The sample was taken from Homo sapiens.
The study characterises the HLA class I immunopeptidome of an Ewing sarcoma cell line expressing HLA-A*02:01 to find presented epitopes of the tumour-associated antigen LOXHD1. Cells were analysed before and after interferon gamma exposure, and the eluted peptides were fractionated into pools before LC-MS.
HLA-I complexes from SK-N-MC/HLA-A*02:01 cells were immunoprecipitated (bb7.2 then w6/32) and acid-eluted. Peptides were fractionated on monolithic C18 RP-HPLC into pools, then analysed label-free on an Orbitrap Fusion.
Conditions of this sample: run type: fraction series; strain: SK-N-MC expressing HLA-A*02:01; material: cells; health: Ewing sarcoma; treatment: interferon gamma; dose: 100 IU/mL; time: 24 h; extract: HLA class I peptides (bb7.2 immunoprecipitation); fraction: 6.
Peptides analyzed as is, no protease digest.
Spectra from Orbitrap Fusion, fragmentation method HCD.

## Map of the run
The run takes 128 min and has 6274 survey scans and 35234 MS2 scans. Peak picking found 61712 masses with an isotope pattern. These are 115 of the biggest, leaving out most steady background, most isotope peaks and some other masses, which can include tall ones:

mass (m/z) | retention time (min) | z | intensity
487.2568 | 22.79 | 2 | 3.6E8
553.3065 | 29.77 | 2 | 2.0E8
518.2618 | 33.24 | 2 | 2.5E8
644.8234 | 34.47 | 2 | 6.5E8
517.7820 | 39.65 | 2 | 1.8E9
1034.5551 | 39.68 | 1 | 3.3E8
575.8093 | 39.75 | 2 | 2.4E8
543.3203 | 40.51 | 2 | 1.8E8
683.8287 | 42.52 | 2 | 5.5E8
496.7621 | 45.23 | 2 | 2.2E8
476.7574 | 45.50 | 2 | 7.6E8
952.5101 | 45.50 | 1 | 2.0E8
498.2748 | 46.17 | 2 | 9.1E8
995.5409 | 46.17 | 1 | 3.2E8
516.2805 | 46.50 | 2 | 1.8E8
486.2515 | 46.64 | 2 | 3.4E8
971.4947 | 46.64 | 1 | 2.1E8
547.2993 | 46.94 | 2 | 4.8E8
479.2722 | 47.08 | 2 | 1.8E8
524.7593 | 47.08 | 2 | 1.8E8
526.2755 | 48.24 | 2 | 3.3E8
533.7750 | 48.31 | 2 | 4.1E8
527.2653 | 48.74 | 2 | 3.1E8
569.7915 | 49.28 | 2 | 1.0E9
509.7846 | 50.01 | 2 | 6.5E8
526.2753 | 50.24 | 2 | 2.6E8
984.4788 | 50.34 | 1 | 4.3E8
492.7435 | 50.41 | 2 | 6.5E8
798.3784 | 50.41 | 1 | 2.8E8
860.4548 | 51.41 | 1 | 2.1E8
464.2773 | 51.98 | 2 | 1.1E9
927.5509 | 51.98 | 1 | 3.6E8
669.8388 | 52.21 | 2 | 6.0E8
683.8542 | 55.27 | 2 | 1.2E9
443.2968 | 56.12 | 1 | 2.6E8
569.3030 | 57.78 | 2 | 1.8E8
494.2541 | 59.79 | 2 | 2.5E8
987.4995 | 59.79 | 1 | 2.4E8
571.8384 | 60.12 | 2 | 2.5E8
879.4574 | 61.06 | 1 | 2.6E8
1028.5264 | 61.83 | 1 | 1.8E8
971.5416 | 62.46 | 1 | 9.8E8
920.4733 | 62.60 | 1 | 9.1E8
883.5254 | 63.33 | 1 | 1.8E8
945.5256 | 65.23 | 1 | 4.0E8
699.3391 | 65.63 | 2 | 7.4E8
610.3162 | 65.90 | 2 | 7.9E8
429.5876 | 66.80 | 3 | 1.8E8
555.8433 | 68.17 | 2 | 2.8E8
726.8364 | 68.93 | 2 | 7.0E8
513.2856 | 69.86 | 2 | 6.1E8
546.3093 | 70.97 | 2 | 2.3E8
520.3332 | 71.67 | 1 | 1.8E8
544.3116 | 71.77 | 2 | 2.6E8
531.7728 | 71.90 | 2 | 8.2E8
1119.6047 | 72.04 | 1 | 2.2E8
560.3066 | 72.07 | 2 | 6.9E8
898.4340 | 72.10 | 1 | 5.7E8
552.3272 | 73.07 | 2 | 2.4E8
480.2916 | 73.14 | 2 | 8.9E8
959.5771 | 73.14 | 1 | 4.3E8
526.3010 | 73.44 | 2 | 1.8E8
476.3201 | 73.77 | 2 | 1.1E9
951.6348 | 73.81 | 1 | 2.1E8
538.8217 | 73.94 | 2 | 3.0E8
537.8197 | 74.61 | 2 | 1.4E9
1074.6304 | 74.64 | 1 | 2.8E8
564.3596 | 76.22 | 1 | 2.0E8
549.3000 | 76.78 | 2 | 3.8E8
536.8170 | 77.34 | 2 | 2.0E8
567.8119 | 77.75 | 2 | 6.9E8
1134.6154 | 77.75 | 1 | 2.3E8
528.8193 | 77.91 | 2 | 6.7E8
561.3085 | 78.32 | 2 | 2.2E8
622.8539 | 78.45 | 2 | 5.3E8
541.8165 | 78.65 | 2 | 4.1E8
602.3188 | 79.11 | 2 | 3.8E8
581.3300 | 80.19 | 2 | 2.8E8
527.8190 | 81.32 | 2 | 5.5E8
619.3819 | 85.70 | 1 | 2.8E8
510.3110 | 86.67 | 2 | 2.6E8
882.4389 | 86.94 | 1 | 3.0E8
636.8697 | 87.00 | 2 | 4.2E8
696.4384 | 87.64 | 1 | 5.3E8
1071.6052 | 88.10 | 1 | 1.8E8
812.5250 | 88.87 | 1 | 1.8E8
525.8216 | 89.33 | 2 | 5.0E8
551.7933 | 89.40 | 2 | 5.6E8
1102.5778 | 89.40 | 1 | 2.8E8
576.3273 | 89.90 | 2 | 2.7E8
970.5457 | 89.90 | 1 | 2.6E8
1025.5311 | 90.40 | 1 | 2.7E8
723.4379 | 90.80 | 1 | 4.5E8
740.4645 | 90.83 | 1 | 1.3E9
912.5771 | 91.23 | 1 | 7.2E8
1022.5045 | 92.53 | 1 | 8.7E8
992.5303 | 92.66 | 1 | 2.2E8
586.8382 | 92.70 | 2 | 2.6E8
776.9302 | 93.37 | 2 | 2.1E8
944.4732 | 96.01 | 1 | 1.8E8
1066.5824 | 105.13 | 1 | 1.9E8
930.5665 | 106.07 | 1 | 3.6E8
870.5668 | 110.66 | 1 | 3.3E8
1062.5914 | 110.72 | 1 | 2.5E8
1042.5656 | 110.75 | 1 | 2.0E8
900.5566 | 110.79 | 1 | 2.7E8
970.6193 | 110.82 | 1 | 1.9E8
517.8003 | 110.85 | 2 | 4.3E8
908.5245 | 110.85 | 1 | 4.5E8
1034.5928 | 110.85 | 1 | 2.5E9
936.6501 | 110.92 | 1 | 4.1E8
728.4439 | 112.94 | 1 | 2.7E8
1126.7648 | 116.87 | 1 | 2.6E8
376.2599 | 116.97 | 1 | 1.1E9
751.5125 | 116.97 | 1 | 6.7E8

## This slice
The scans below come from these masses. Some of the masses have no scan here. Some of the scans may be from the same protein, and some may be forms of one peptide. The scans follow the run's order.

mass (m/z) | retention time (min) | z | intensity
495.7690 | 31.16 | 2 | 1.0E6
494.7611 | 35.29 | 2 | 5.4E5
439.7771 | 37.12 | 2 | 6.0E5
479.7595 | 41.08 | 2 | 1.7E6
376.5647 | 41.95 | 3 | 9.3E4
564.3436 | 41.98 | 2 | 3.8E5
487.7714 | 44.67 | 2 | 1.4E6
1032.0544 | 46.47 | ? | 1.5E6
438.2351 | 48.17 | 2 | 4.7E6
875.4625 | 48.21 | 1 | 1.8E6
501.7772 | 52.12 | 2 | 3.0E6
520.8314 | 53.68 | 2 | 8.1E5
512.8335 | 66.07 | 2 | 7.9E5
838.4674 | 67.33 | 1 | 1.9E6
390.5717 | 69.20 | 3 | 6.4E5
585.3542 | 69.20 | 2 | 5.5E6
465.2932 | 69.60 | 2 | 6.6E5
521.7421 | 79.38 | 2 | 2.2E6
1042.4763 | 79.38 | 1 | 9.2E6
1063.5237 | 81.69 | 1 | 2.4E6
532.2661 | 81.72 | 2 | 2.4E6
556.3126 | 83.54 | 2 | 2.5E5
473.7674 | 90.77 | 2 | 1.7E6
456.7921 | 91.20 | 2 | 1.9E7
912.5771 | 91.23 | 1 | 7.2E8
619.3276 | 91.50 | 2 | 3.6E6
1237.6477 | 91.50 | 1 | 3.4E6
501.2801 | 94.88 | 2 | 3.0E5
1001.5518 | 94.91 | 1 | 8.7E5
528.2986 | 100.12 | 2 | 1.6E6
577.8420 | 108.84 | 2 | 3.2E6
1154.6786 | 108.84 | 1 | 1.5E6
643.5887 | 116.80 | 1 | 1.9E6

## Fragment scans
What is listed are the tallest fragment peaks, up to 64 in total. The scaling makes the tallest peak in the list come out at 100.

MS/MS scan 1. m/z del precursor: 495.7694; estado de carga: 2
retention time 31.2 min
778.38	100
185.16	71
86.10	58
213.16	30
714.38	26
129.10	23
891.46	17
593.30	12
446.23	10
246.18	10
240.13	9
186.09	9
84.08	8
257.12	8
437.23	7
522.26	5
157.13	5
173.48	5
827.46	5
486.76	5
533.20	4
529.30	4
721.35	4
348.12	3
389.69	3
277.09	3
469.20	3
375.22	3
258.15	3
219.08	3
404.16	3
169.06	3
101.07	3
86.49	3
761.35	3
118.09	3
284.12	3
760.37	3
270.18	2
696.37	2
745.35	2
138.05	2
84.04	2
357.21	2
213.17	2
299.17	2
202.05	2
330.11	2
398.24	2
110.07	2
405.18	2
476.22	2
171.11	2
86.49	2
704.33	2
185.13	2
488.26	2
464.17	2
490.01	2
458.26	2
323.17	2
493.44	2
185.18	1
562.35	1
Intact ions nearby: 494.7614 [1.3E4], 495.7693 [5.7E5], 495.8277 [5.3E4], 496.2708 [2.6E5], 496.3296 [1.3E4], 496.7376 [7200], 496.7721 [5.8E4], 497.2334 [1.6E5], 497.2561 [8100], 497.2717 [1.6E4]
Peptide: VLGQAM[+15.9949]EKV
Confidence: 0.99
From: Lanosterol 14-alpha demethylase (CYP51A1, Q16850)
Ions assigned:
118.09 → y1
246.18 → y2
375.22 → y3
522.26 → y4
593.30 → y5
721.35 → y6
778.38 → y7
389.69 → y7^2
891.46 → y8
446.23 → y8^2
213.16 → b2
270.18 → b3
398.24 → b4
745.35 → b7
437.23 → b8^2
357.21 → y3-H2O
458.26 → y4-CH4SO
529.30 → y5-CH4SO
704.33 → y6-NH3
714.38 → y7-CH4SO
760.37 → y7-H2O
761.35 → y7-NH3
827.46 → y8-CH4SO
185.16 → a2
486.76 → parent-H2O^2
171.11 → LG internal
186.09 → GQ internal
219.08 → AM[+15.9949] internal
240.13 → EK-H2O internal
257.12 → GQA internal
258.15 → EK internal
277.09 → M[+15.9949]E internal
299.17 → LGQ internal
330.11 → AM[+15.9949]E-H2O internal
348.12 → AM[+15.9949]E internal
404.16 → GQAM[+15.9949] internal
405.18 → M[+15.9949]EK internal
476.22 → AM[+15.9949]EK internal
84.04 → imm(E-H2O)
84.08 → imm(K-NH3)
86.10 → imm(L/I)
101.07 → imm(Q)

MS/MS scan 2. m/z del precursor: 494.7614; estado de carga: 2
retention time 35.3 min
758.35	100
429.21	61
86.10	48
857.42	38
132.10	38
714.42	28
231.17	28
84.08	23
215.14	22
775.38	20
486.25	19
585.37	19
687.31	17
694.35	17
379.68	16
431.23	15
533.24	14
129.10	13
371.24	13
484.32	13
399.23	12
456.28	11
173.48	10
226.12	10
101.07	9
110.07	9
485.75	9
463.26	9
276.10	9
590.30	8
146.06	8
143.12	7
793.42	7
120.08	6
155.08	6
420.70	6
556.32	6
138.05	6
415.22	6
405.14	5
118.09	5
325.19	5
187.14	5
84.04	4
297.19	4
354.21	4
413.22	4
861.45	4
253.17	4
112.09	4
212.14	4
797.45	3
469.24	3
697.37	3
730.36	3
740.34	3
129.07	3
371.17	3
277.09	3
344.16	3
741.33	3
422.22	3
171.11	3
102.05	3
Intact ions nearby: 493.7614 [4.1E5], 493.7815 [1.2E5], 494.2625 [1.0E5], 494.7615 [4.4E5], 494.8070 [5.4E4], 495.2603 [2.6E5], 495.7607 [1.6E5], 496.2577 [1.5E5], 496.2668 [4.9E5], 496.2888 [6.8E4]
Peptide: KM[+15.9949]QEPGAVL
Confidence: 0.98
From: Peroxisome assembly protein 26 (PEX26, Q7Z412)
Ions assigned:
132.10 → y1
231.17 → y2
456.28 → y5
533.24 → b4
687.31 → b6
344.16 → b6^2
758.35 → b7
379.68 → b7^2
857.42 → b8
429.21 → b8^2
212.14 → b2-CH4SO
469.24 → b4-CH4SO
694.35 → b7-CH4SO
740.34 → b7-H2O
741.33 → b7-NH3
371.17 → b7-NH3^2
793.42 → b8-CH4SO
420.70 → b8-NH3^2
730.36 → a7
485.75 → parent-H2O^2
486.25 → parent-NH3^2
129.07 → GA internal
143.12 → AV-CO internal
155.08 → PG internal
171.11 → AV internal
226.12 → PGA internal
276.10 → M[+15.9949]Q internal
325.19 → PGAV internal
405.14 → M[+15.9949]QE internal
84.04 → imm(E-H2O)
84.08 → imm(K-NH3)
86.10 → imm(L/I)
101.07 → imm(Q)
102.05 → imm(E)

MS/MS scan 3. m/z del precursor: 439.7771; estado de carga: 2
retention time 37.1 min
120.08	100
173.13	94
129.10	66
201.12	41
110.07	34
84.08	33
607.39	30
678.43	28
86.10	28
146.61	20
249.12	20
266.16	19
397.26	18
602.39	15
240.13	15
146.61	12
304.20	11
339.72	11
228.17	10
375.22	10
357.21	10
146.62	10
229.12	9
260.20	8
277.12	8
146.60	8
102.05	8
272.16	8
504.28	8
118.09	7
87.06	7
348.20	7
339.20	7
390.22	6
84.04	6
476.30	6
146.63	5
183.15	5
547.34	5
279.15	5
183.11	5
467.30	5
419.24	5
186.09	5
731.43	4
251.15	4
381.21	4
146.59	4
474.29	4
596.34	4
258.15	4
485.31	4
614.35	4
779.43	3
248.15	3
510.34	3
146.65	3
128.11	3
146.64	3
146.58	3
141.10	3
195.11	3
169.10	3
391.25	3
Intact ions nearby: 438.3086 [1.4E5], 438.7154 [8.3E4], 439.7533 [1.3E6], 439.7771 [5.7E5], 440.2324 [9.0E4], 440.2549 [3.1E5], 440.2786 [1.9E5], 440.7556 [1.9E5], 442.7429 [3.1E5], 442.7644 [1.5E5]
Peptide: SLAPIHKL
Confidence: 0.98
From: CDK-activating kinase assembly factor MAT1 (MNAT1, P51948)
Ions assigned:
260.20 → y2
397.26 → y3
510.34 → y4
607.39 → y5
304.20 → y5^2
678.43 → y6
339.72 → y6^2
201.12 → b2
272.16 → b3
183.11 → b2-H2O
173.13 → a2
348.20 → PIH internal
419.24 → APIH internal
476.30 → PIHK internal
84.08 → imm(K-NH3)
86.10 → imm(L/I)
110.07 → imm(H)

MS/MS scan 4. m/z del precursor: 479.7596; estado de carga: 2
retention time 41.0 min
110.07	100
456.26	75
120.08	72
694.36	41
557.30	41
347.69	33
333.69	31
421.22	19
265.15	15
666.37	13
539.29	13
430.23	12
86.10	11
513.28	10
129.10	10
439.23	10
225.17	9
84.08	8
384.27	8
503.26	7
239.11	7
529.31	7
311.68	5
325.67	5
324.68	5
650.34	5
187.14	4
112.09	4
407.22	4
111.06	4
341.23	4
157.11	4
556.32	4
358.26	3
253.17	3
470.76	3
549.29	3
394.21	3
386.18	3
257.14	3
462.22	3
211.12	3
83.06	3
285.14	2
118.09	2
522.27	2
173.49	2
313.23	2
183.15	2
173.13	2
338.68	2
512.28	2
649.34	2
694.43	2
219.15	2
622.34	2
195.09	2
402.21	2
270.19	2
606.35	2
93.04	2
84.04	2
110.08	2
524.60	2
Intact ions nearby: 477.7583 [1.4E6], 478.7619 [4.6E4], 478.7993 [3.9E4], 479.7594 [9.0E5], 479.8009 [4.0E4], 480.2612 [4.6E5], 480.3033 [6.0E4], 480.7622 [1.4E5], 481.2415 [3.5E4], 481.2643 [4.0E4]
Peptide: RLADTHFV
Confidence: 0.99
From: DNA-directed RNA polymerase III subunit RPC3 (POLR3C, Q9BUI4)
Ions assigned:
118.09 → y1
265.15 → y2
402.21 → y3
503.26 → y4
270.19 → b2
341.23 → b3
456.26 → b4
557.30 → b5
694.36 → b6
347.69 → b6^2
421.22 → b7^2
253.17 → b2-NH3
439.23 → b4-NH3
539.29 → b5-H2O
338.68 → b6-H2O^2
313.23 → a3
529.31 → a5
666.37 → a6
470.76 → parent-H2O^2
211.12 → TH-CO internal
239.11 → TH internal
257.14 → HF-CO internal
285.14 → HF internal
386.18 → THF internal
86.10 → imm(L/I)
110.07 → imm(H)
112.09 → imm(R-NH3)
120.08 → imm(F)

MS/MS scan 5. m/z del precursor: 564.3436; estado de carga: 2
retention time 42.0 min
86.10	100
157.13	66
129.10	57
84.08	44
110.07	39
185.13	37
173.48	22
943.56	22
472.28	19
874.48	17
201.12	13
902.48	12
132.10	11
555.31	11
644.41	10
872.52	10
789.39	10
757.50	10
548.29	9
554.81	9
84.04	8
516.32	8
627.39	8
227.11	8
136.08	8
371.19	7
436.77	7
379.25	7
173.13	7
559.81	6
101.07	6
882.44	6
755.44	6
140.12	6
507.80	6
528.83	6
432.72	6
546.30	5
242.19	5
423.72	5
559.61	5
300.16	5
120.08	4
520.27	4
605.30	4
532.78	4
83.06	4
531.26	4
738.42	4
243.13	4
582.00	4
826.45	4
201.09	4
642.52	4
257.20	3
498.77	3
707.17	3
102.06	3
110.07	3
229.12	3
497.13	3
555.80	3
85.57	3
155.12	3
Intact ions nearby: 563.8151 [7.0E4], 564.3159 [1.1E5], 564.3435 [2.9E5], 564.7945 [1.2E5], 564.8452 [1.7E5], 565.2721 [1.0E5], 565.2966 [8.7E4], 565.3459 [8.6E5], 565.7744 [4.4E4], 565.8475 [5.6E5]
Peptide: ALADLKKAQGI
Confidence: 0.99
From: Peptidyl-prolyl cis-trans isomerase D (PPID, Q08752)
Ions assigned:
132.10 → y1
516.32 → y5
644.41 → y6
757.50 → y7
379.25 → y7^2
872.52 → y8
436.77 → y8^2
943.56 → y9
472.28 → y9^2
528.83 → y10^2
185.13 → b2
371.19 → b4
300.16 → y3-NH3
627.39 → y6-NH3
157.13 → a2
201.12 → DL-CO internal
229.12 → DL internal
242.19 → LK internal
257.20 → KK internal
84.04 → imm(Q-NH3)
84.08 → imm(K-NH3)
86.10 → imm(L/I)
101.07 → imm(Q)

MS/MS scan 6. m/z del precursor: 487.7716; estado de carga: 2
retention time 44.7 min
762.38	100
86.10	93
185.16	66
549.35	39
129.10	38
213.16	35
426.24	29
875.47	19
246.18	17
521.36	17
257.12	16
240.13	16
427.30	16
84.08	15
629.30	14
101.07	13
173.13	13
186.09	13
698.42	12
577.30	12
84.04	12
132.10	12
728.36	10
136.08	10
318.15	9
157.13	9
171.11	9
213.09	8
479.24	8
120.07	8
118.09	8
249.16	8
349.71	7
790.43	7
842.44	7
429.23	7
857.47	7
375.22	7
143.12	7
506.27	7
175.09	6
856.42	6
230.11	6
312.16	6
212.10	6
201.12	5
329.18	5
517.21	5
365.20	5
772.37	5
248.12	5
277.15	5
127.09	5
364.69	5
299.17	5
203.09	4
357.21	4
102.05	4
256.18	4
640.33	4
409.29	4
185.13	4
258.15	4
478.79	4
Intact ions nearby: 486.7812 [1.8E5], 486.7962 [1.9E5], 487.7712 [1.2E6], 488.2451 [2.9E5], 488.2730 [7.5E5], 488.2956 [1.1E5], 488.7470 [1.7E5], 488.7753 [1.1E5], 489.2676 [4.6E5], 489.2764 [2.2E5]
Relative to scan 1, the neutral mass is about 16.00 Da lighter. The peaks in common include that scan's b2, y1, y2 and y3. Moved by the same mass, divided by the ion's charge: that scan's b8^2 to 429.23, y4 to 506.27, y5 to 577.30, y7 to 762.38, y8 to 875.47.
Peptide: VLGQAMEKV
Confidence: 0.99
From: Lanosterol 14-alpha demethylase (CYP51A1, Q16850)
Ions assigned:
118.09 → y1
246.18 → y2
375.22 → y3
506.27 → y4
577.30 → y5
762.38 → y7
875.47 → y8
213.16 → b2
429.23 → b8^2
357.21 → y3-H2O
185.16 → a2
143.12 → LG-CO internal
171.11 → LG internal
175.09 → AM-CO internal
186.09 → GQ internal
203.09 → AM internal
240.13 → EK-H2O internal
257.12 → GQA internal
258.15 → EK internal
299.17 → LGQ internal
84.04 → imm(E-H2O)
84.08 → imm(K-NH3)
86.10 → imm(L/I)
101.07 → imm(Q)
102.05 → imm(E)

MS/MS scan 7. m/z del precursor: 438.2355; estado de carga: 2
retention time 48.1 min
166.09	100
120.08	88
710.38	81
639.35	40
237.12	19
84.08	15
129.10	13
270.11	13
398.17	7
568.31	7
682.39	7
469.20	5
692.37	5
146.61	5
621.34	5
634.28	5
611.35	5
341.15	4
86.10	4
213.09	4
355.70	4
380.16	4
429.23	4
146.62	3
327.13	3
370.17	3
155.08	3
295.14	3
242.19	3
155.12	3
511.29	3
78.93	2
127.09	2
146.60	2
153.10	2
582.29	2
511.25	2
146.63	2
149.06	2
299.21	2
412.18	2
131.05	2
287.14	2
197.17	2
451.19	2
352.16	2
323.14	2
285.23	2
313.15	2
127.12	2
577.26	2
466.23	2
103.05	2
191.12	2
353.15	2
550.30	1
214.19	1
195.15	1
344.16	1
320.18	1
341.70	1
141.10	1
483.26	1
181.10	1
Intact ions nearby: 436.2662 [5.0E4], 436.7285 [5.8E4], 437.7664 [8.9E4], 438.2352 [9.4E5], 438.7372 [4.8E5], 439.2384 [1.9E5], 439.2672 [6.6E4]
Peptide: KLGPDGAAF
Confidence: 0.99
From: TRPM8 channel-associated factor 1 (TCAF1, Q9Y4C2)
Ions assigned:
166.09 → y1
237.12 → y2
577.26 → y6
634.28 → y7
242.19 → b2
299.21 → b3
511.29 → b5
568.31 → b6
639.35 → b7
320.18 → b7^2
710.38 → b8
355.70 → b8^2
550.30 → b6-H2O
621.34 → b7-H2O
692.37 → b8-H2O
214.19 → a2
611.35 → a7
682.39 → a8
429.23 → parent-H2O^2
127.09 → GP-CO internal
155.08 → GP internal
213.09 → PD internal
270.11 → GPD internal
327.13 → GPDG internal
341.15 → PDGA internal
412.18 → PDGAA internal
84.08 → imm(K-NH3)
86.10 → imm(L/I)
120.08 → imm(F)

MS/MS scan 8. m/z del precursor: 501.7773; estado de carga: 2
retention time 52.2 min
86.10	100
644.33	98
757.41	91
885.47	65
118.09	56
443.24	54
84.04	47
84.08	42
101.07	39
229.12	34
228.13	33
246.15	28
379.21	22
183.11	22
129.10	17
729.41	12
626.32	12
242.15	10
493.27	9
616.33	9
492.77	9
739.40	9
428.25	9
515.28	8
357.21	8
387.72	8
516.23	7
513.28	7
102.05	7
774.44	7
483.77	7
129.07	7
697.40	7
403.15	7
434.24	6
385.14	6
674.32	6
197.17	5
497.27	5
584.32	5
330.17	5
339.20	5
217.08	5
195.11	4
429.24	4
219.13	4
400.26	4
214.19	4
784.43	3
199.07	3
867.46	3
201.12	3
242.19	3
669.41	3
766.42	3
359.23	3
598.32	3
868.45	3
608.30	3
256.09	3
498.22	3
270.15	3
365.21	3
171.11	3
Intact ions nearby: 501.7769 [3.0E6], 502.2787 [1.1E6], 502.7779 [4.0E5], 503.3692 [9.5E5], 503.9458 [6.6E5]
Peptide: KLDASEIQV
Confidence: 0.99
From: DNA-directed RNA polymerase III subunit RPC3 (POLR3C, Q9BUI4)
Ions assigned:
118.09 → y1
246.15 → y2
359.23 → y3
242.19 → b2
357.21 → b3
428.25 → b4
515.28 → b5
644.33 → b6
757.41 → b7
379.21 → b7^2
885.47 → b8
443.24 → b8^2
228.13 → y2-H2O
229.12 → y2-NH3
339.20 → b3-H2O
497.27 → b5-H2O
626.32 → b6-H2O
739.40 → b7-H2O
867.46 → b8-H2O
868.45 → b8-NH3
434.24 → b8-H2O^2
214.19 → a2
400.26 → a4
616.33 → a6
729.41 → a7
492.77 → parent-H2O^2
493.27 → parent-NH3^2
199.07 → SE-H2O internal
217.08 → SE internal
242.15 → IQ internal
330.17 → SEI internal
403.15 → DASE internal
84.04 → imm(E-H2O)
84.08 → imm(K-NH3)
86.10 → imm(L/I)
101.07 → imm(Q)
102.05 → imm(E)

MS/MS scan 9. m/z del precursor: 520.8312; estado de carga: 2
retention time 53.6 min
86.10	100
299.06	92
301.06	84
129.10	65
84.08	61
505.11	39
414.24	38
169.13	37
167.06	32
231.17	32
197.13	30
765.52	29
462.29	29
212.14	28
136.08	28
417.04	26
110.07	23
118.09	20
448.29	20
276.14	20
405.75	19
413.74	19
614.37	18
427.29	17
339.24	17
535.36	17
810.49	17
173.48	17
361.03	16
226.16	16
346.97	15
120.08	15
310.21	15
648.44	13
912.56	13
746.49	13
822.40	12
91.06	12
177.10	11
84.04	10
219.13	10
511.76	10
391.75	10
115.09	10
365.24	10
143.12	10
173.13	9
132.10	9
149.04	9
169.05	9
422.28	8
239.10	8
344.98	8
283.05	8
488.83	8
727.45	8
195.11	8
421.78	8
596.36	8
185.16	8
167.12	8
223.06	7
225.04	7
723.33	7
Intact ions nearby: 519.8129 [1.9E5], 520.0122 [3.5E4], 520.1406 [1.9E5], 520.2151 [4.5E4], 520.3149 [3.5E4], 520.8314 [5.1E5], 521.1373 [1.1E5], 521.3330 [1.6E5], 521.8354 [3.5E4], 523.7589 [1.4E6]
Peptide: KM[+15.9949]PKIPVLV
Confidence: 0.99
From: TRPM8 channel-associated factor 1 (TCAF1, Q9Y4C2)
Ions assigned:
118.09 → y1
231.17 → y2
427.29 → y4
765.52 → y7
912.56 → y8
276.14 → b2
614.37 → b5
810.49 → b7
405.75 → b7^2
462.29 → b8^2
212.14 → b2-CH4SO
596.36 → b5-H2O
746.49 → b7-CH4SO
488.83 → parent-CH4SO^2
310.21 → IPV internal
339.24 → PKI internal
535.36 → PKIPV internal
648.44 → PKIPVL internal
84.08 → imm(K-NH3)
86.10 → imm(L/I)

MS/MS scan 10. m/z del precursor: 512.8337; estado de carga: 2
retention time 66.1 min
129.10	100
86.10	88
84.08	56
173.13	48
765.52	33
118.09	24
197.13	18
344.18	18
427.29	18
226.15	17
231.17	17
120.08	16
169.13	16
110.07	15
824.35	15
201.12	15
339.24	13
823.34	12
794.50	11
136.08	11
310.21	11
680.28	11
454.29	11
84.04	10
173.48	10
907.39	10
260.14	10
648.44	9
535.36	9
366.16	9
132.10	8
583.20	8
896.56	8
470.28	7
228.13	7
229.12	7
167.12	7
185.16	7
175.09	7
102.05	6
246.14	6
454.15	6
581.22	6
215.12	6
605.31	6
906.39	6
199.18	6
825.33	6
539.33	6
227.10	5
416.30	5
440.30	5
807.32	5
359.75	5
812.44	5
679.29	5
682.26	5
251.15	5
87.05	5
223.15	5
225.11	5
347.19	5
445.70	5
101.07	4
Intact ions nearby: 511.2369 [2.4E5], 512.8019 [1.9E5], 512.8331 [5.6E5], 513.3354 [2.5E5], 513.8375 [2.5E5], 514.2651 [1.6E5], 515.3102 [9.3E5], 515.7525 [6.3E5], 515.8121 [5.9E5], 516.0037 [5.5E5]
Against scan 9, this peptide measures about 15.99 Da lighter. Recurring here: that scan's y1, y2, y4 and y7. Moved by the same mass, divided by the ion's charge: that scan's b2 to 260.14, b7 to 794.50, b8^2 to 454.29, y8 to 896.56.
Peptide: KMPKIPVLV
Confidence: 0.99
From: TRPM8 channel-associated factor 1 (TCAF1, Q9Y4C2)
Ions assigned:
118.09 → y1
231.17 → y2
427.29 → y4
765.52 → y7
896.56 → y8
260.14 → b2
794.50 → b7
454.29 → b8^2
310.21 → IPV internal
339.24 → PKI internal
470.28 → MPKI internal
535.36 → PKIPV internal
648.44 → PKIPVL internal
84.08 → imm(K-NH3)
86.10 → imm(L/I)

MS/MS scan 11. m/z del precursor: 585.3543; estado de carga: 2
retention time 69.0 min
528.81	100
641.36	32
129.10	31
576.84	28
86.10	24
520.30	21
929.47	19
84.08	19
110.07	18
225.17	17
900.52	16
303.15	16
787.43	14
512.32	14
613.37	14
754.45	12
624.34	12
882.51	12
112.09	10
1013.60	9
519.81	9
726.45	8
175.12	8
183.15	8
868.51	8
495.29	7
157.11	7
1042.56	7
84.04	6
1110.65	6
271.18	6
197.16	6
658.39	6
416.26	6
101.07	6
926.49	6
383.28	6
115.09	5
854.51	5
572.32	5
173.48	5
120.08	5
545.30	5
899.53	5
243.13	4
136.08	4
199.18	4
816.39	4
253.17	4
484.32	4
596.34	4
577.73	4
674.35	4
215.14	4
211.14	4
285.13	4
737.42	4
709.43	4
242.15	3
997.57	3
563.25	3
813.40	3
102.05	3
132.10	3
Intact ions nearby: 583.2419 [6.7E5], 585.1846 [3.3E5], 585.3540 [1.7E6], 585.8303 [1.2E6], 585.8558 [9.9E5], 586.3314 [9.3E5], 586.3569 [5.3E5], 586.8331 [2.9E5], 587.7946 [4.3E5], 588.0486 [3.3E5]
Peptide: RLLEELQRL
Confidence: 0.99
From: Myotubularin-related protein 5 (SBF1, O95248)
Ions assigned:
132.10 → y1
416.26 → y3
658.39 → y5
787.43 → y6
900.52 → y7
1013.60 → y8
383.28 → b3
512.32 → b4
641.36 → b5
754.45 → b6
882.51 → b7
519.81 → b8^2
271.18 → y2-NH3
253.17 → b2-NH3
495.29 → b4-NH3
624.34 → b5-NH3
737.42 → b6-NH3
484.32 → a4
613.37 → a5
726.45 → a6
854.51 → a7
576.84 → parent-NH3^2
84.04 → imm(E-H2O)
86.10 → imm(L/I)
101.07 → imm(Q)
102.05 → imm(E)
112.09 → imm(R-NH3)
Looks chimeric with: KIIEDLGVHF, 2+, precursor 585.83. Ions: y2 303.15, y5 572.32, y7 816.39, b8 868.51, y8 929.47, y9 1042.56

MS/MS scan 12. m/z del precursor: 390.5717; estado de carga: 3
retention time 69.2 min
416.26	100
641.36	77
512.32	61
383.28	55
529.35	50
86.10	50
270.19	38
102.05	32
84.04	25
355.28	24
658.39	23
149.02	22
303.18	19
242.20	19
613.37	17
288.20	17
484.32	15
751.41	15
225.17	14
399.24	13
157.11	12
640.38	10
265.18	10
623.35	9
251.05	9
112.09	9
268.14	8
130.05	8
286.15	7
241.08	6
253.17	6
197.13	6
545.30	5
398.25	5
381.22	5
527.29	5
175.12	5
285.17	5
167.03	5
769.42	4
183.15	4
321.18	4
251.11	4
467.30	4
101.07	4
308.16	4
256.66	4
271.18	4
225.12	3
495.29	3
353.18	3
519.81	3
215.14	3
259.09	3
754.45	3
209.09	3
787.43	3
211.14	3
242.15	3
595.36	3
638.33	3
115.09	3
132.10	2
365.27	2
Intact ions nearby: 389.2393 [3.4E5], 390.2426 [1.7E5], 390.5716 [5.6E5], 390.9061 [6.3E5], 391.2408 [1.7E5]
The same neutral mass as scan 11, at another charge and at about the same time. Shared peaks include that scan's b4, b5, b6, b8^2, y1, y3, y5 and y6.
Peptide: RLLEELQRL
Confidence: 0.99
From: Myotubularin-related protein 5 (SBF1, O95248)
Ions assigned:
132.10 → y1
288.20 → y2
416.26 → y3
529.35 → y4
265.18 → y4^2
658.39 → y5
787.43 → y6
270.19 → b2
383.28 → b3
512.32 → b4
256.66 → b4^2
641.36 → b5
321.18 → b5^2
754.45 → b6
519.81 → b8^2
271.18 → y2-NH3
398.25 → y3-H2O
399.24 → y3-NH3
640.38 → y5-H2O
769.42 → y6-H2O
253.17 → b2-NH3
365.27 → b3-H2O
495.29 → b4-NH3
623.35 → b5-H2O
242.20 → a2
355.28 → a3
484.32 → a4
613.37 → a5
241.08 → EE-H2O internal
242.15 → LQ internal
259.09 → EE internal
285.17 → QR internal
527.29 → ELQR internal
84.04 → imm(E-H2O)
86.10 → imm(L/I)
101.07 → imm(Q)
102.05 → imm(E)
112.09 → imm(R-NH3)

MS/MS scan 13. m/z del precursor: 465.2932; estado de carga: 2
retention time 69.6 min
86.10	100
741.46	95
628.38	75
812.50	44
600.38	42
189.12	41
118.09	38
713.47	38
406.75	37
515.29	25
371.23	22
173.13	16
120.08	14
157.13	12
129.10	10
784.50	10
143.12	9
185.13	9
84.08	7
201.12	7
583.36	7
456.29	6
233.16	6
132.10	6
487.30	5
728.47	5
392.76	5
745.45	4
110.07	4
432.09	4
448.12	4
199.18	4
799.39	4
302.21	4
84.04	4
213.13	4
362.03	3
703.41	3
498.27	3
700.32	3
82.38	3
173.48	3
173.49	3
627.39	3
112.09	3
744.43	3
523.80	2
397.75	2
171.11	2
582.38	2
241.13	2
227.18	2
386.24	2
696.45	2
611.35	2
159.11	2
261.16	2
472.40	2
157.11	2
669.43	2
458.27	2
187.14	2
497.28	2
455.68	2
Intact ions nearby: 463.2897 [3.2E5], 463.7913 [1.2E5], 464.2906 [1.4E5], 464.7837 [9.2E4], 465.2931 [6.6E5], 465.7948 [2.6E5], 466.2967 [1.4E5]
Peptide: RTLSGLLAV
Confidence: 0.99
From: TRPM8 channel-associated factor 1 (TCAF1, Q9Y4C2)
Ions assigned:
118.09 → y1
189.12 → y2
302.21 → y3
458.27 → b4
515.29 → b5
628.38 → b6
741.46 → b7
812.50 → b8
406.75 → b8^2
171.11 → y2-H2O
241.13 → b2-NH3
497.28 → b5-H2O
498.27 → b5-NH3
611.35 → b6-NH3
397.75 → b8-H2O^2
487.30 → a5
600.38 → a6
713.47 → a7
784.50 → a8
456.29 → parent-H2O^2
157.13 → LA-CO internal
173.13 → LS-CO internal
185.13 → LA internal
199.18 → LL-CO internal
201.12 → LS internal
227.18 → LL internal
86.10 → imm(L/I)
112.09 → imm(R-NH3)

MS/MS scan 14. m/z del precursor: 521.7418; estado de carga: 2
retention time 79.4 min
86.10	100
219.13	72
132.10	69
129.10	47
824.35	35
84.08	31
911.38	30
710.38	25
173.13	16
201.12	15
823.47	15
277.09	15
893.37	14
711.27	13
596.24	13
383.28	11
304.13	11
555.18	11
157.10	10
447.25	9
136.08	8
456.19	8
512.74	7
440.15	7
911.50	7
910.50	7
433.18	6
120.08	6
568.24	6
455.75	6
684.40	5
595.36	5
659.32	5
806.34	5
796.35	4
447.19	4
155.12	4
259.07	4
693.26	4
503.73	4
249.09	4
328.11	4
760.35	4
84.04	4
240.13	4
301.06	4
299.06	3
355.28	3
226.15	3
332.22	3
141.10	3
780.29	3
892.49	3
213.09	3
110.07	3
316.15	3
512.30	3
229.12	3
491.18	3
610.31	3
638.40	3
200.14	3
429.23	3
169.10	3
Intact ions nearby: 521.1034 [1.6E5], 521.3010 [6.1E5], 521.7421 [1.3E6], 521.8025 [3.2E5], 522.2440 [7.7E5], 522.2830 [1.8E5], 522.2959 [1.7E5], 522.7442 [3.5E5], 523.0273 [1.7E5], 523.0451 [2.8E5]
Peptide: GVM[+15.9949]EYDLSL
Confidence: 0.99
From: Clustered mitochondria protein homolog (CLUH, O75153)
Ions assigned:
132.10 → y1
219.13 → y2
332.22 → y3
447.25 → y4
610.31 → y5
157.10 → b2
304.13 → b3
433.18 → b4
596.24 → b5
711.27 → b6
824.35 → b7
911.38 → b8
201.12 → y2-H2O
429.23 → y4-H2O
240.13 → b3-CH4SO
693.26 → b6-H2O
760.35 → b7-CH4SO
806.34 → b7-H2O
893.37 → b8-H2O
129.10 → a2
568.24 → a5
796.35 → a7
512.74 → parent-H2O^2
229.12 → DL internal
249.09 → M[+15.9949]E-CO internal
259.07 → M[+15.9949]E-H2O internal
277.09 → M[+15.9949]E internal
316.15 → DLS internal
440.15 → M[+15.9949]EY internal
555.18 → M[+15.9949]EYD internal
84.04 → imm(E-H2O)
86.10 → imm(L/I)
136.08 → imm(Y)

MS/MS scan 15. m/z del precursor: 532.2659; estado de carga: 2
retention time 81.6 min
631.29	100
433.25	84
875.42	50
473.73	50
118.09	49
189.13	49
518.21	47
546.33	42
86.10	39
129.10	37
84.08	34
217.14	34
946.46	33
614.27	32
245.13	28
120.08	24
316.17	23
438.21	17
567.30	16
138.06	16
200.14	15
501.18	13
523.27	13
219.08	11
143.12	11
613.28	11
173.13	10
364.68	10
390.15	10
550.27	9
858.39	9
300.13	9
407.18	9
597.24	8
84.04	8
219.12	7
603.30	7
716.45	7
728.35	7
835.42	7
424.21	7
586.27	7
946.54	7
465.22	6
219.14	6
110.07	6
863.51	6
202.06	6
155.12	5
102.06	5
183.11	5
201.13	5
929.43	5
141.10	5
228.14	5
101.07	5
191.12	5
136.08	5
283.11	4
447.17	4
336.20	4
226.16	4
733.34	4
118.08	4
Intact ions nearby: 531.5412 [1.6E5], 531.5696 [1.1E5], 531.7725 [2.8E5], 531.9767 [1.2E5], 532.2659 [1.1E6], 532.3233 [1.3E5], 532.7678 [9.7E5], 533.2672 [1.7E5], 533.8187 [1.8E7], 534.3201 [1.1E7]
Peptide: AM[+15.9949]NGQLPFAV
Confidence: 0.99
From: Septin-10 (SEPTIN10, Q9P0V9)
Ions assigned:
118.09 → y1
189.13 → y2
336.20 → y3
433.25 → y4
546.33 → y5
219.08 → b2
390.15 → b4
518.21 → b5
631.29 → b6
728.35 → b7
875.42 → b8
946.46 → b9
501.18 → b5-NH3
567.30 → b6-CH4SO
613.28 → b6-H2O
614.27 → b6-NH3
858.39 → b8-NH3
929.43 → b9-NH3
603.30 → a6
523.27 → parent-H2O^2
191.12 → FA-CO internal
217.14 → PF-CO internal
219.12 → FA internal
245.13 → PF internal
300.13 → NGQ internal
316.17 → PFA internal
447.17 → M[+15.9949]NGQ internal
84.04 → imm(Q-NH3)
86.10 → imm(L/I)
101.07 → imm(Q)
120.08 → imm(F)

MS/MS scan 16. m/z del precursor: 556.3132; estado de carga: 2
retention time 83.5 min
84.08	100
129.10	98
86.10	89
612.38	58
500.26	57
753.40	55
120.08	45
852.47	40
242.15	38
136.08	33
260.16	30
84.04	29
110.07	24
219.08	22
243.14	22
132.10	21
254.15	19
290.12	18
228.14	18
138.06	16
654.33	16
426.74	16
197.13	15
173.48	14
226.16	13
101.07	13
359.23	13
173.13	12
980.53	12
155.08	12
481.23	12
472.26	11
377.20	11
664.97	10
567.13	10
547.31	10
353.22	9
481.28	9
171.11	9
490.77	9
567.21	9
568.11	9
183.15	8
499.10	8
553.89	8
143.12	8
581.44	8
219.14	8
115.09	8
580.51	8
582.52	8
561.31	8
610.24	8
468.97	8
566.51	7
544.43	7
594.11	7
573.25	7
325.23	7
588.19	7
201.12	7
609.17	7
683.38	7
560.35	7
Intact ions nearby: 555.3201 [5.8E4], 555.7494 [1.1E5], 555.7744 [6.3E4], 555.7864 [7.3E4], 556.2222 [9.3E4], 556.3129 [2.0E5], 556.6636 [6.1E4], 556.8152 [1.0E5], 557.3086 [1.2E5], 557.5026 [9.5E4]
Peptide: AM[+15.9949]APLPGVVQI
Confidence: 0.99
From: tRNA (cytidine(32)/guanosine(34)-2'-O)-methyltransferase (FTSJ1, Q9UET6)
Ions assigned:
132.10 → y1
260.16 → y2
359.23 → y3
612.38 → y6
219.08 → b2
290.12 → b3
500.26 → b5
654.33 → b7
753.40 → b8
852.47 → b9
980.53 → b10
242.15 → y2-H2O
243.14 → y2-NH3
155.08 → b2-CH4SO
472.26 → a5
547.31 → parent-H2O^2
254.15 → PGV internal
353.22 → PGVV internal
481.28 → PGVVQ internal
84.04 → imm(Q-NH3)
86.10 → imm(L/I)
101.07 → imm(Q)

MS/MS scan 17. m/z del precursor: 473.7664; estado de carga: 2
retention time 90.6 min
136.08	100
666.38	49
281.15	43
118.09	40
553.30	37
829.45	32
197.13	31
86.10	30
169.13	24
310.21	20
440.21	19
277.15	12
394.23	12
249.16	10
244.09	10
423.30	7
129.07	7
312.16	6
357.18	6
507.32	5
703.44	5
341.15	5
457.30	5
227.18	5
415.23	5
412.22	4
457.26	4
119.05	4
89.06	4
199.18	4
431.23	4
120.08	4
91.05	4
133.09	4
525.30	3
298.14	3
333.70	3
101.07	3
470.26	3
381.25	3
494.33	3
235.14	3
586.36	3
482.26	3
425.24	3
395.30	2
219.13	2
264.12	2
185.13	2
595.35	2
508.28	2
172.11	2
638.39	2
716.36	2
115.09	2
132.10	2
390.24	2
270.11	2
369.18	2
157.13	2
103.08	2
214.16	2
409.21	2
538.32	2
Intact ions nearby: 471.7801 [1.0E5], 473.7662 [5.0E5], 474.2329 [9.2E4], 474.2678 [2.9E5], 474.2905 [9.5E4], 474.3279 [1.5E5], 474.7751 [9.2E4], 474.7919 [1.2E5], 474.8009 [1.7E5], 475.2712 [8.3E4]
Peptide: AGDPVILYV
Confidence: 0.99
From: Transmembrane 9 superfamily member 1 (TM9SF1, O15321)
Ions assigned:
118.09 → y1
281.15 → y2
394.23 → y3
507.32 → y4
703.44 → y6
129.07 → b2
244.09 → b3
341.15 → b4
440.21 → b5
553.30 → b6
666.38 → b7
829.45 → b8
101.07 → a2
412.22 → a5
525.30 → a6
638.39 → a7
169.13 → PV-CO internal
197.13 → PV internal
199.18 → IL-CO internal
227.18 → IL internal
249.16 → LY-CO internal
270.11 → GDP internal
277.15 → LY internal
310.21 → PVI internal
312.16 → DPV internal
369.18 → GDPV internal
390.24 → ILY internal
423.30 → PVIL internal
425.24 → DPVI internal
586.36 → PVILY internal
86.10 → imm(L/I)
136.08 → imm(Y)

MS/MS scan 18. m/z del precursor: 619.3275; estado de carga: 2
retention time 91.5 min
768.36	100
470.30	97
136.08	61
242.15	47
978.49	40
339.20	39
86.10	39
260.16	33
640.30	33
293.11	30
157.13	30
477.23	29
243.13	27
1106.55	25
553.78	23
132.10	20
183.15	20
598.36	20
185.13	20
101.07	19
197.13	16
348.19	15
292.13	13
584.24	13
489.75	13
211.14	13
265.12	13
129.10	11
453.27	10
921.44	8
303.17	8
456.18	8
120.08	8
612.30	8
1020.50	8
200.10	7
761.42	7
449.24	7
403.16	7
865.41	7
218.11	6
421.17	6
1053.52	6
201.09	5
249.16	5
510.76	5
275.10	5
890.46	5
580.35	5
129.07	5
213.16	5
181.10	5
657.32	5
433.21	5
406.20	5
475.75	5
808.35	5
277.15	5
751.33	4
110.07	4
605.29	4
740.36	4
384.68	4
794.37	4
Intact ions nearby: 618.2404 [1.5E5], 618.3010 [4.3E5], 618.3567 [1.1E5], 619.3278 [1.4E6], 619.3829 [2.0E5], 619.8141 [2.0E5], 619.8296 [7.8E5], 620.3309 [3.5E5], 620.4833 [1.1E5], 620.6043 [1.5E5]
Peptide: ALYEYQPLQI
Confidence: 0.99
From: CDK-activating kinase assembly factor MAT1 (MNAT1, P51948)
Ions assigned:
132.10 → y1
260.16 → y2
470.30 → y4
598.36 → y5
761.42 → y6
890.46 → y7
1053.52 → y8
185.13 → b2
348.19 → b3
477.23 → b4
640.30 → b5
768.36 → b6
865.41 → b7
978.49 → b8
1106.55 → b9
242.15 → y2-H2O
243.13 → y2-NH3
453.27 → y4-NH3
751.33 → b6-NH3
157.13 → a2
449.24 → a4
612.30 → a5
740.36 → a6
183.15 → PL-CO internal
211.14 → PL internal
249.16 → LY-CO internal
265.12 → YE-CO internal
275.10 → YE-H2O internal
277.15 → LY internal
292.13 → YQ internal
293.11 → YE internal
339.20 → QPL internal
403.16 → EYQ-H2O internal
406.20 → LYE internal
421.17 → EYQ internal
456.18 → YEY internal
584.24 → YEYQ internal
86.10 → imm(L/I)
101.07 → imm(Q)
136.08 → imm(Y)

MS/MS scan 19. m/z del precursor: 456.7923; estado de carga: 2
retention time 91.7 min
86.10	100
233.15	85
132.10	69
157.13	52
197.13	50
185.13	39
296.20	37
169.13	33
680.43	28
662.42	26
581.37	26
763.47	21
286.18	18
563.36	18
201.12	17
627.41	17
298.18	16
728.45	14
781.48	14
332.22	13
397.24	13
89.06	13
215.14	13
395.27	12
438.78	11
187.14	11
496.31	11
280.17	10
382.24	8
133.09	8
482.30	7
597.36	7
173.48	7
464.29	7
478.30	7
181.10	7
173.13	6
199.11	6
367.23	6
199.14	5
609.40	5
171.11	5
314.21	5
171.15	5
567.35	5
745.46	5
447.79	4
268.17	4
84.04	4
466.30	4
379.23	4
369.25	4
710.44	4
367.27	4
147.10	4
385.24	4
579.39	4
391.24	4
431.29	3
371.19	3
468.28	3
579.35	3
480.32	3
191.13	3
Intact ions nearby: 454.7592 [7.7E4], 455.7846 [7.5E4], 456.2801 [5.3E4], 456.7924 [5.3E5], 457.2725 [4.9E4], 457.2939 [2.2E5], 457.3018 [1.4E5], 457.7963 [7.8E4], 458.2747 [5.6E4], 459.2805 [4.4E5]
Peptide: ALTPVVVTL
Confidence: 0.99
From: Cyclin-dependent kinase 4 (CDK4, P11802)
Ions assigned:
132.10 → y1
233.15 → y2
332.22 → y3
431.29 → y4
627.41 → y6
728.45 → y7
185.13 → b2
286.18 → b3
482.30 → b5
581.37 → b6
680.43 → b7
781.48 → b8
215.14 → y2-H2O
314.21 → y3-H2O
609.40 → y6-H2O
710.44 → y7-H2O
268.17 → b3-H2O
464.29 → b5-H2O
563.36 → b6-H2O
662.42 → b7-H2O
763.47 → b8-H2O
157.13 → a2
447.79 → parent-H2O^2
169.13 → PV-CO internal
171.11 → TP-CO internal
171.15 → VV-CO internal
173.13 → VT-CO internal
181.10 → TP-H2O internal
197.13 → PV internal
199.11 → TP internal
199.14 → VV internal
201.12 → VT internal
280.17 → TPV-H2O internal
296.20 → PVV internal
298.18 → TPV internal
395.27 → PVVV internal
397.24 → TPVV internal
496.31 → PVVVT internal
86.10 → imm(L/I)

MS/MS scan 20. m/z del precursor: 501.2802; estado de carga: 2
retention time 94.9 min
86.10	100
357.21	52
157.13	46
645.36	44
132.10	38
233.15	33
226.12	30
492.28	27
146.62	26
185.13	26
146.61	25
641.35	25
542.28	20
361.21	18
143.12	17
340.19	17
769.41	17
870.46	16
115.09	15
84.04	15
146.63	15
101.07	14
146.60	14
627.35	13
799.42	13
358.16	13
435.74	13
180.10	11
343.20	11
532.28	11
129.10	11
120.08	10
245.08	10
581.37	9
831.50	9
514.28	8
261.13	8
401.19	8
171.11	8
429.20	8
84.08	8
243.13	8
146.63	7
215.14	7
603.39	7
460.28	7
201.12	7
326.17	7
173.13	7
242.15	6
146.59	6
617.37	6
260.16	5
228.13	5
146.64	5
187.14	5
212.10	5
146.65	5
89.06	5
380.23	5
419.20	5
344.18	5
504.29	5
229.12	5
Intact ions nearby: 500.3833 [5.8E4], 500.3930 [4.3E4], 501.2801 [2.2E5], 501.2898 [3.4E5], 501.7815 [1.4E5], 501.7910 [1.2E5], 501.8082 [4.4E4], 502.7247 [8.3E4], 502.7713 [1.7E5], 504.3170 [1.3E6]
Peptide: ALEDLVQTL
Confidence: 0.99
From: UBX domain-containing protein 11 (UBXN11, Q5T124)
Ions assigned:
132.10 → y1
233.15 → y2
361.21 → y3
460.28 → y4
185.13 → b2
429.20 → b4
542.28 → b5
641.35 → b6
769.41 → b7
870.46 → b8
215.14 → y2-H2O
343.20 → y3-H2O
344.18 → y3-NH3
799.42 → y7-H2O
157.13 → a2
514.28 → a5
492.28 → parent-H2O^2
201.12 → DL-CO internal
228.13 → VQ internal
229.12 → DL internal
243.13 → LE internal
245.08 → ED internal
358.16 → LED internal
84.04 → imm(E-H2O)
86.10 → imm(L/I)
101.07 → imm(Q)
Looks chimeric with: LM[+15.9949]ASLLPQL, 2+, precursor 501.29. Ions: y2 260.16, b2 261.13, y3 357.21, b4 419.20, b5 532.28, b6 645.36

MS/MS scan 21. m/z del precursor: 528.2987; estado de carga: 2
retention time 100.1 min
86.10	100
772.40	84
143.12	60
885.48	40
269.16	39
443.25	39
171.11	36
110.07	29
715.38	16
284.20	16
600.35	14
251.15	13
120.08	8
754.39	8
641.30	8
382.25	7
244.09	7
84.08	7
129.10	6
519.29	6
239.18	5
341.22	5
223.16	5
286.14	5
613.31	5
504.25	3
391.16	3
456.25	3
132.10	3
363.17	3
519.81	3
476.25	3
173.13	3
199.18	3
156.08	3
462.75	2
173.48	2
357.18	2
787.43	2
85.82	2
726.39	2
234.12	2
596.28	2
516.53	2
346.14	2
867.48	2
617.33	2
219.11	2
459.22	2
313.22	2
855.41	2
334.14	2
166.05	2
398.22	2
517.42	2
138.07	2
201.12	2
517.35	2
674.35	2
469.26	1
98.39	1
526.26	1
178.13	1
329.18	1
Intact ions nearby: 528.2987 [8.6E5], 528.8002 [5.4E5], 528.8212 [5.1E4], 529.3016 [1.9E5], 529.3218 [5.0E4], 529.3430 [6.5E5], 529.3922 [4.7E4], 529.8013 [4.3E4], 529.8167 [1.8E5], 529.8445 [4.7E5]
Peptide: GLLGDAFLHL
Confidence: 0.99
From: Zinc transporter SLC39A7 (SLC39A7, Q92504)
Ions assigned:
132.10 → y1
269.16 → y2
382.25 → y3
600.35 → y5
715.38 → y6
772.40 → y7
885.48 → y8
443.25 → y8^2
171.11 → b2
284.20 → b3
341.22 → b4
456.25 → b5
674.35 → b7
787.43 → b8
462.75 → b9^2
251.15 → y2-H2O
754.39 → y7-H2O
867.48 → y8-H2O
143.12 → a2
313.22 → a4
519.29 → parent-H2O^2
219.11 → AF internal
244.09 → GDA internal
286.14 → LGD internal
334.14 → DAF internal
357.18 → LGDA internal
391.16 → GDAF internal
398.22 → FLH internal
469.26 → AFLH internal
86.10 → imm(L/I)
110.07 → imm(H)
120.08 → imm(F)

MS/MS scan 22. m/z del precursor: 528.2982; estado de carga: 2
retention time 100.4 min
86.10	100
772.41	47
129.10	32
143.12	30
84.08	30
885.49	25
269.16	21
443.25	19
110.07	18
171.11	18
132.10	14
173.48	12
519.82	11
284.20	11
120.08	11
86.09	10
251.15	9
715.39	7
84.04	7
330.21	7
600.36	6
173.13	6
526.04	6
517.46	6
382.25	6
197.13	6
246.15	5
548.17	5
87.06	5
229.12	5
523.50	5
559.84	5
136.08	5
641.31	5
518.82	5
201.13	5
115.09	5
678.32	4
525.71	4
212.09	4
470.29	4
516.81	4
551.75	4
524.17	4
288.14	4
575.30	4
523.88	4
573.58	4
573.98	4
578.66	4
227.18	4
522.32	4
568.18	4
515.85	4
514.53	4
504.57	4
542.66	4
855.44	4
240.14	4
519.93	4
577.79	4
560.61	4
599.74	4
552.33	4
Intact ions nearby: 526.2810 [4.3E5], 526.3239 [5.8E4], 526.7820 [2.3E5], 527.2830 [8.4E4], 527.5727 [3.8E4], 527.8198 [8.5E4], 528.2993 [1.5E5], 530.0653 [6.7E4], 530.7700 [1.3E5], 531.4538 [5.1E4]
The same precursor as scan 21 and at about the same time. The peaks in common include scan 21's y1, y2, y3, y5, y6, y7, y8 and y8^2.
Peptide: GLLGDAFLHL
Confidence: 0.99
From: Zinc transporter SLC39A7 (SLC39A7, Q92504)
Ions assigned:
132.10 → y1
269.16 → y2
382.25 → y3
600.36 → y5
715.39 → y6
772.41 → y7
885.49 → y8
443.25 → y8^2
171.11 → b2
284.20 → b3
251.15 → y2-H2O
143.12 → a2
227.18 → LL internal
86.10 → imm(L/I)
110.07 → imm(H)
120.08 → imm(F)

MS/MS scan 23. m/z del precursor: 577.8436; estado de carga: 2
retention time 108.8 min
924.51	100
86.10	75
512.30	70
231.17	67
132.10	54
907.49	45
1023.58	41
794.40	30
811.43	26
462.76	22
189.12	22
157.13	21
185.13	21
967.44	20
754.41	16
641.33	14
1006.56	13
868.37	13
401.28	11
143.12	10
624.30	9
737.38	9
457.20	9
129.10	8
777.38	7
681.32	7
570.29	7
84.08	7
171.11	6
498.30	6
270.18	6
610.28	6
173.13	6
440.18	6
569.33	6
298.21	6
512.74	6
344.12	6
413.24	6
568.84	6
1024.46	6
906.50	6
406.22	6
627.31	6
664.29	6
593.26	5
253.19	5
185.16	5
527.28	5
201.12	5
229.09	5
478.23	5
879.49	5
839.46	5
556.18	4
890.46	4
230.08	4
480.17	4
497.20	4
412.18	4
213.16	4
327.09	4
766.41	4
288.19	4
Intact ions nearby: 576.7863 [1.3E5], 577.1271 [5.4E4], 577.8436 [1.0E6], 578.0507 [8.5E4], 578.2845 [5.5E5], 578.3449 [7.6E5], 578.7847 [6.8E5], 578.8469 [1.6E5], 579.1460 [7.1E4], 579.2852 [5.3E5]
Peptide: ALLDNNIGLVL
Confidence: 0.99
From: Clustered mitochondria protein homolog (CLUH, O75153)
Ions assigned:
132.10 → y1
231.17 → y2
401.28 → y4
185.13 → b2
298.21 → b3
413.24 → b4
527.28 → b5
641.33 → b6
754.41 → b7
811.43 → b8
924.51 → b9
1023.58 → b10
213.16 → y2-H2O
839.46 → y8-H2O
624.30 → b6-NH3
737.38 → b7-NH3
794.40 → b8-NH3
906.50 → b9-H2O
907.49 → b9-NH3
1006.56 → b10-NH3
157.13 → a2
568.84 → parent-H2O^2
569.33 → parent-NH3^2
143.12 → IG-CO internal
171.11 → IG internal
229.09 → NN internal
230.08 → DN internal
270.18 → GLV internal
344.12 → DNN internal
457.20 → LDNN internal
86.10 → imm(L/I)

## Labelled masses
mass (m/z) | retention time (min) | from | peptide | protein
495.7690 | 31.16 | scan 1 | VLGQAM[+15.9949]EKV | CYP51A1
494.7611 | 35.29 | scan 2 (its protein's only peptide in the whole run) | KM[+15.9949]QEPGAVL | PEX26 (rests on one peptide)
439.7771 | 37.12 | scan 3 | SLAPIHKL | MNAT1
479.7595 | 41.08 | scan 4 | RLADTHFV | POLR3C
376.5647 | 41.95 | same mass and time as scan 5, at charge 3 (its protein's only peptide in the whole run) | ALADLKKAQGI | PPID (rests on one peptide)
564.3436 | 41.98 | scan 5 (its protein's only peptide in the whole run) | ALADLKKAQGI | PPID (rests on one peptide)
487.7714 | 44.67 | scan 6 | VLGQAMEKV | CYP51A1
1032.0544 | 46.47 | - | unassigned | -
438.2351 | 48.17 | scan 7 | KLGPDGAAF | TCAF1
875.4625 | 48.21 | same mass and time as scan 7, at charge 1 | KLGPDGAAF | TCAF1
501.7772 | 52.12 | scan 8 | KLDASEIQV | POLR3C
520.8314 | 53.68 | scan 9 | KM[+15.9949]PKIPVLV | TCAF1
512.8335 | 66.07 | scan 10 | KMPKIPVLV | TCAF1
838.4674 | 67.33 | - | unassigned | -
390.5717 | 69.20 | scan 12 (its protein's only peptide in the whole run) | RLLEELQRL | SBF1 (rests on one peptide)
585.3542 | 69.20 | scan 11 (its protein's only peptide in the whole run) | RLLEELQRL | SBF1 (rests on one peptide)
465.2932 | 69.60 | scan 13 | RTLSGLLAV | TCAF1
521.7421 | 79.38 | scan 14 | GVM[+15.9949]EYDLSL | CLUH
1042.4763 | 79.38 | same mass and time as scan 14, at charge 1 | GVM[+15.9949]EYDLSL | CLUH
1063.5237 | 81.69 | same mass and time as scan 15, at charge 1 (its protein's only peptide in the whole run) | AM[+15.9949]NGQLPFAV | SEPTIN10 (rests on one peptide)
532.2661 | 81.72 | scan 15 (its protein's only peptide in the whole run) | AM[+15.9949]NGQLPFAV | SEPTIN10 (rests on one peptide)
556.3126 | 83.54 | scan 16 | AM[+15.9949]APLPGVVQI | FTSJ1
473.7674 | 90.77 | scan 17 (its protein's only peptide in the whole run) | AGDPVILYV | TM9SF1 (rests on one peptide)
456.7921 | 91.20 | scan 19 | ALTPVVVTL | CDK4
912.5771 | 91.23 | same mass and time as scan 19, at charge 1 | ALTPVVVTL | CDK4
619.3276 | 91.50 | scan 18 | ALYEYQPLQI | MNAT1
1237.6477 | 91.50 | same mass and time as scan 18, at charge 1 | ALYEYQPLQI | MNAT1
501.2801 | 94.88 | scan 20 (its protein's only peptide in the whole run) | ALEDLVQTL | UBXN11 (rests on one peptide)
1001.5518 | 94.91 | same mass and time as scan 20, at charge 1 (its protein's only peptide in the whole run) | ALEDLVQTL | UBXN11 (rests on one peptide)
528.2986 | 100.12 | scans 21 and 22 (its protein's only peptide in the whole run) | GLLGDAFLHL | SLC39A7 (rests on one peptide)
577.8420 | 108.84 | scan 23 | ALLDNNIGLVL | CLUH
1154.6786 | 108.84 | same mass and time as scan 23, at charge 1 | ALLDNNIGLVL | CLUH
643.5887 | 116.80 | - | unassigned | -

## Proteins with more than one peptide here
- Scans 3 and 18: 2 peptides of CDK-activating kinase assembly factor MAT1 (MNAT1, P51948). These scans cover residues 234-241 and 244-253 of its 309 residues.
- Scans 4 and 8: 2 peptides of DNA-directed RNA polymerase III subunit RPC3 (POLR3C, Q9BUI4). These scans cover residues 150-157 and 508-516 of its 534 residues.
- Scans 7, 9, 10 and 13: 3 peptides of TRPM8 channel-associated factor 1 (TCAF1, Q9Y4C2). These scans cover residues 198-206, 308-316 and 439-447 of its 921 residues.
- Scans 14 and 23: 2 peptides of Clustered mitochondria protein homolog (CLUH, O75153). These scans cover residues 1104-1114 and 1116-1124 of its 1309 residues.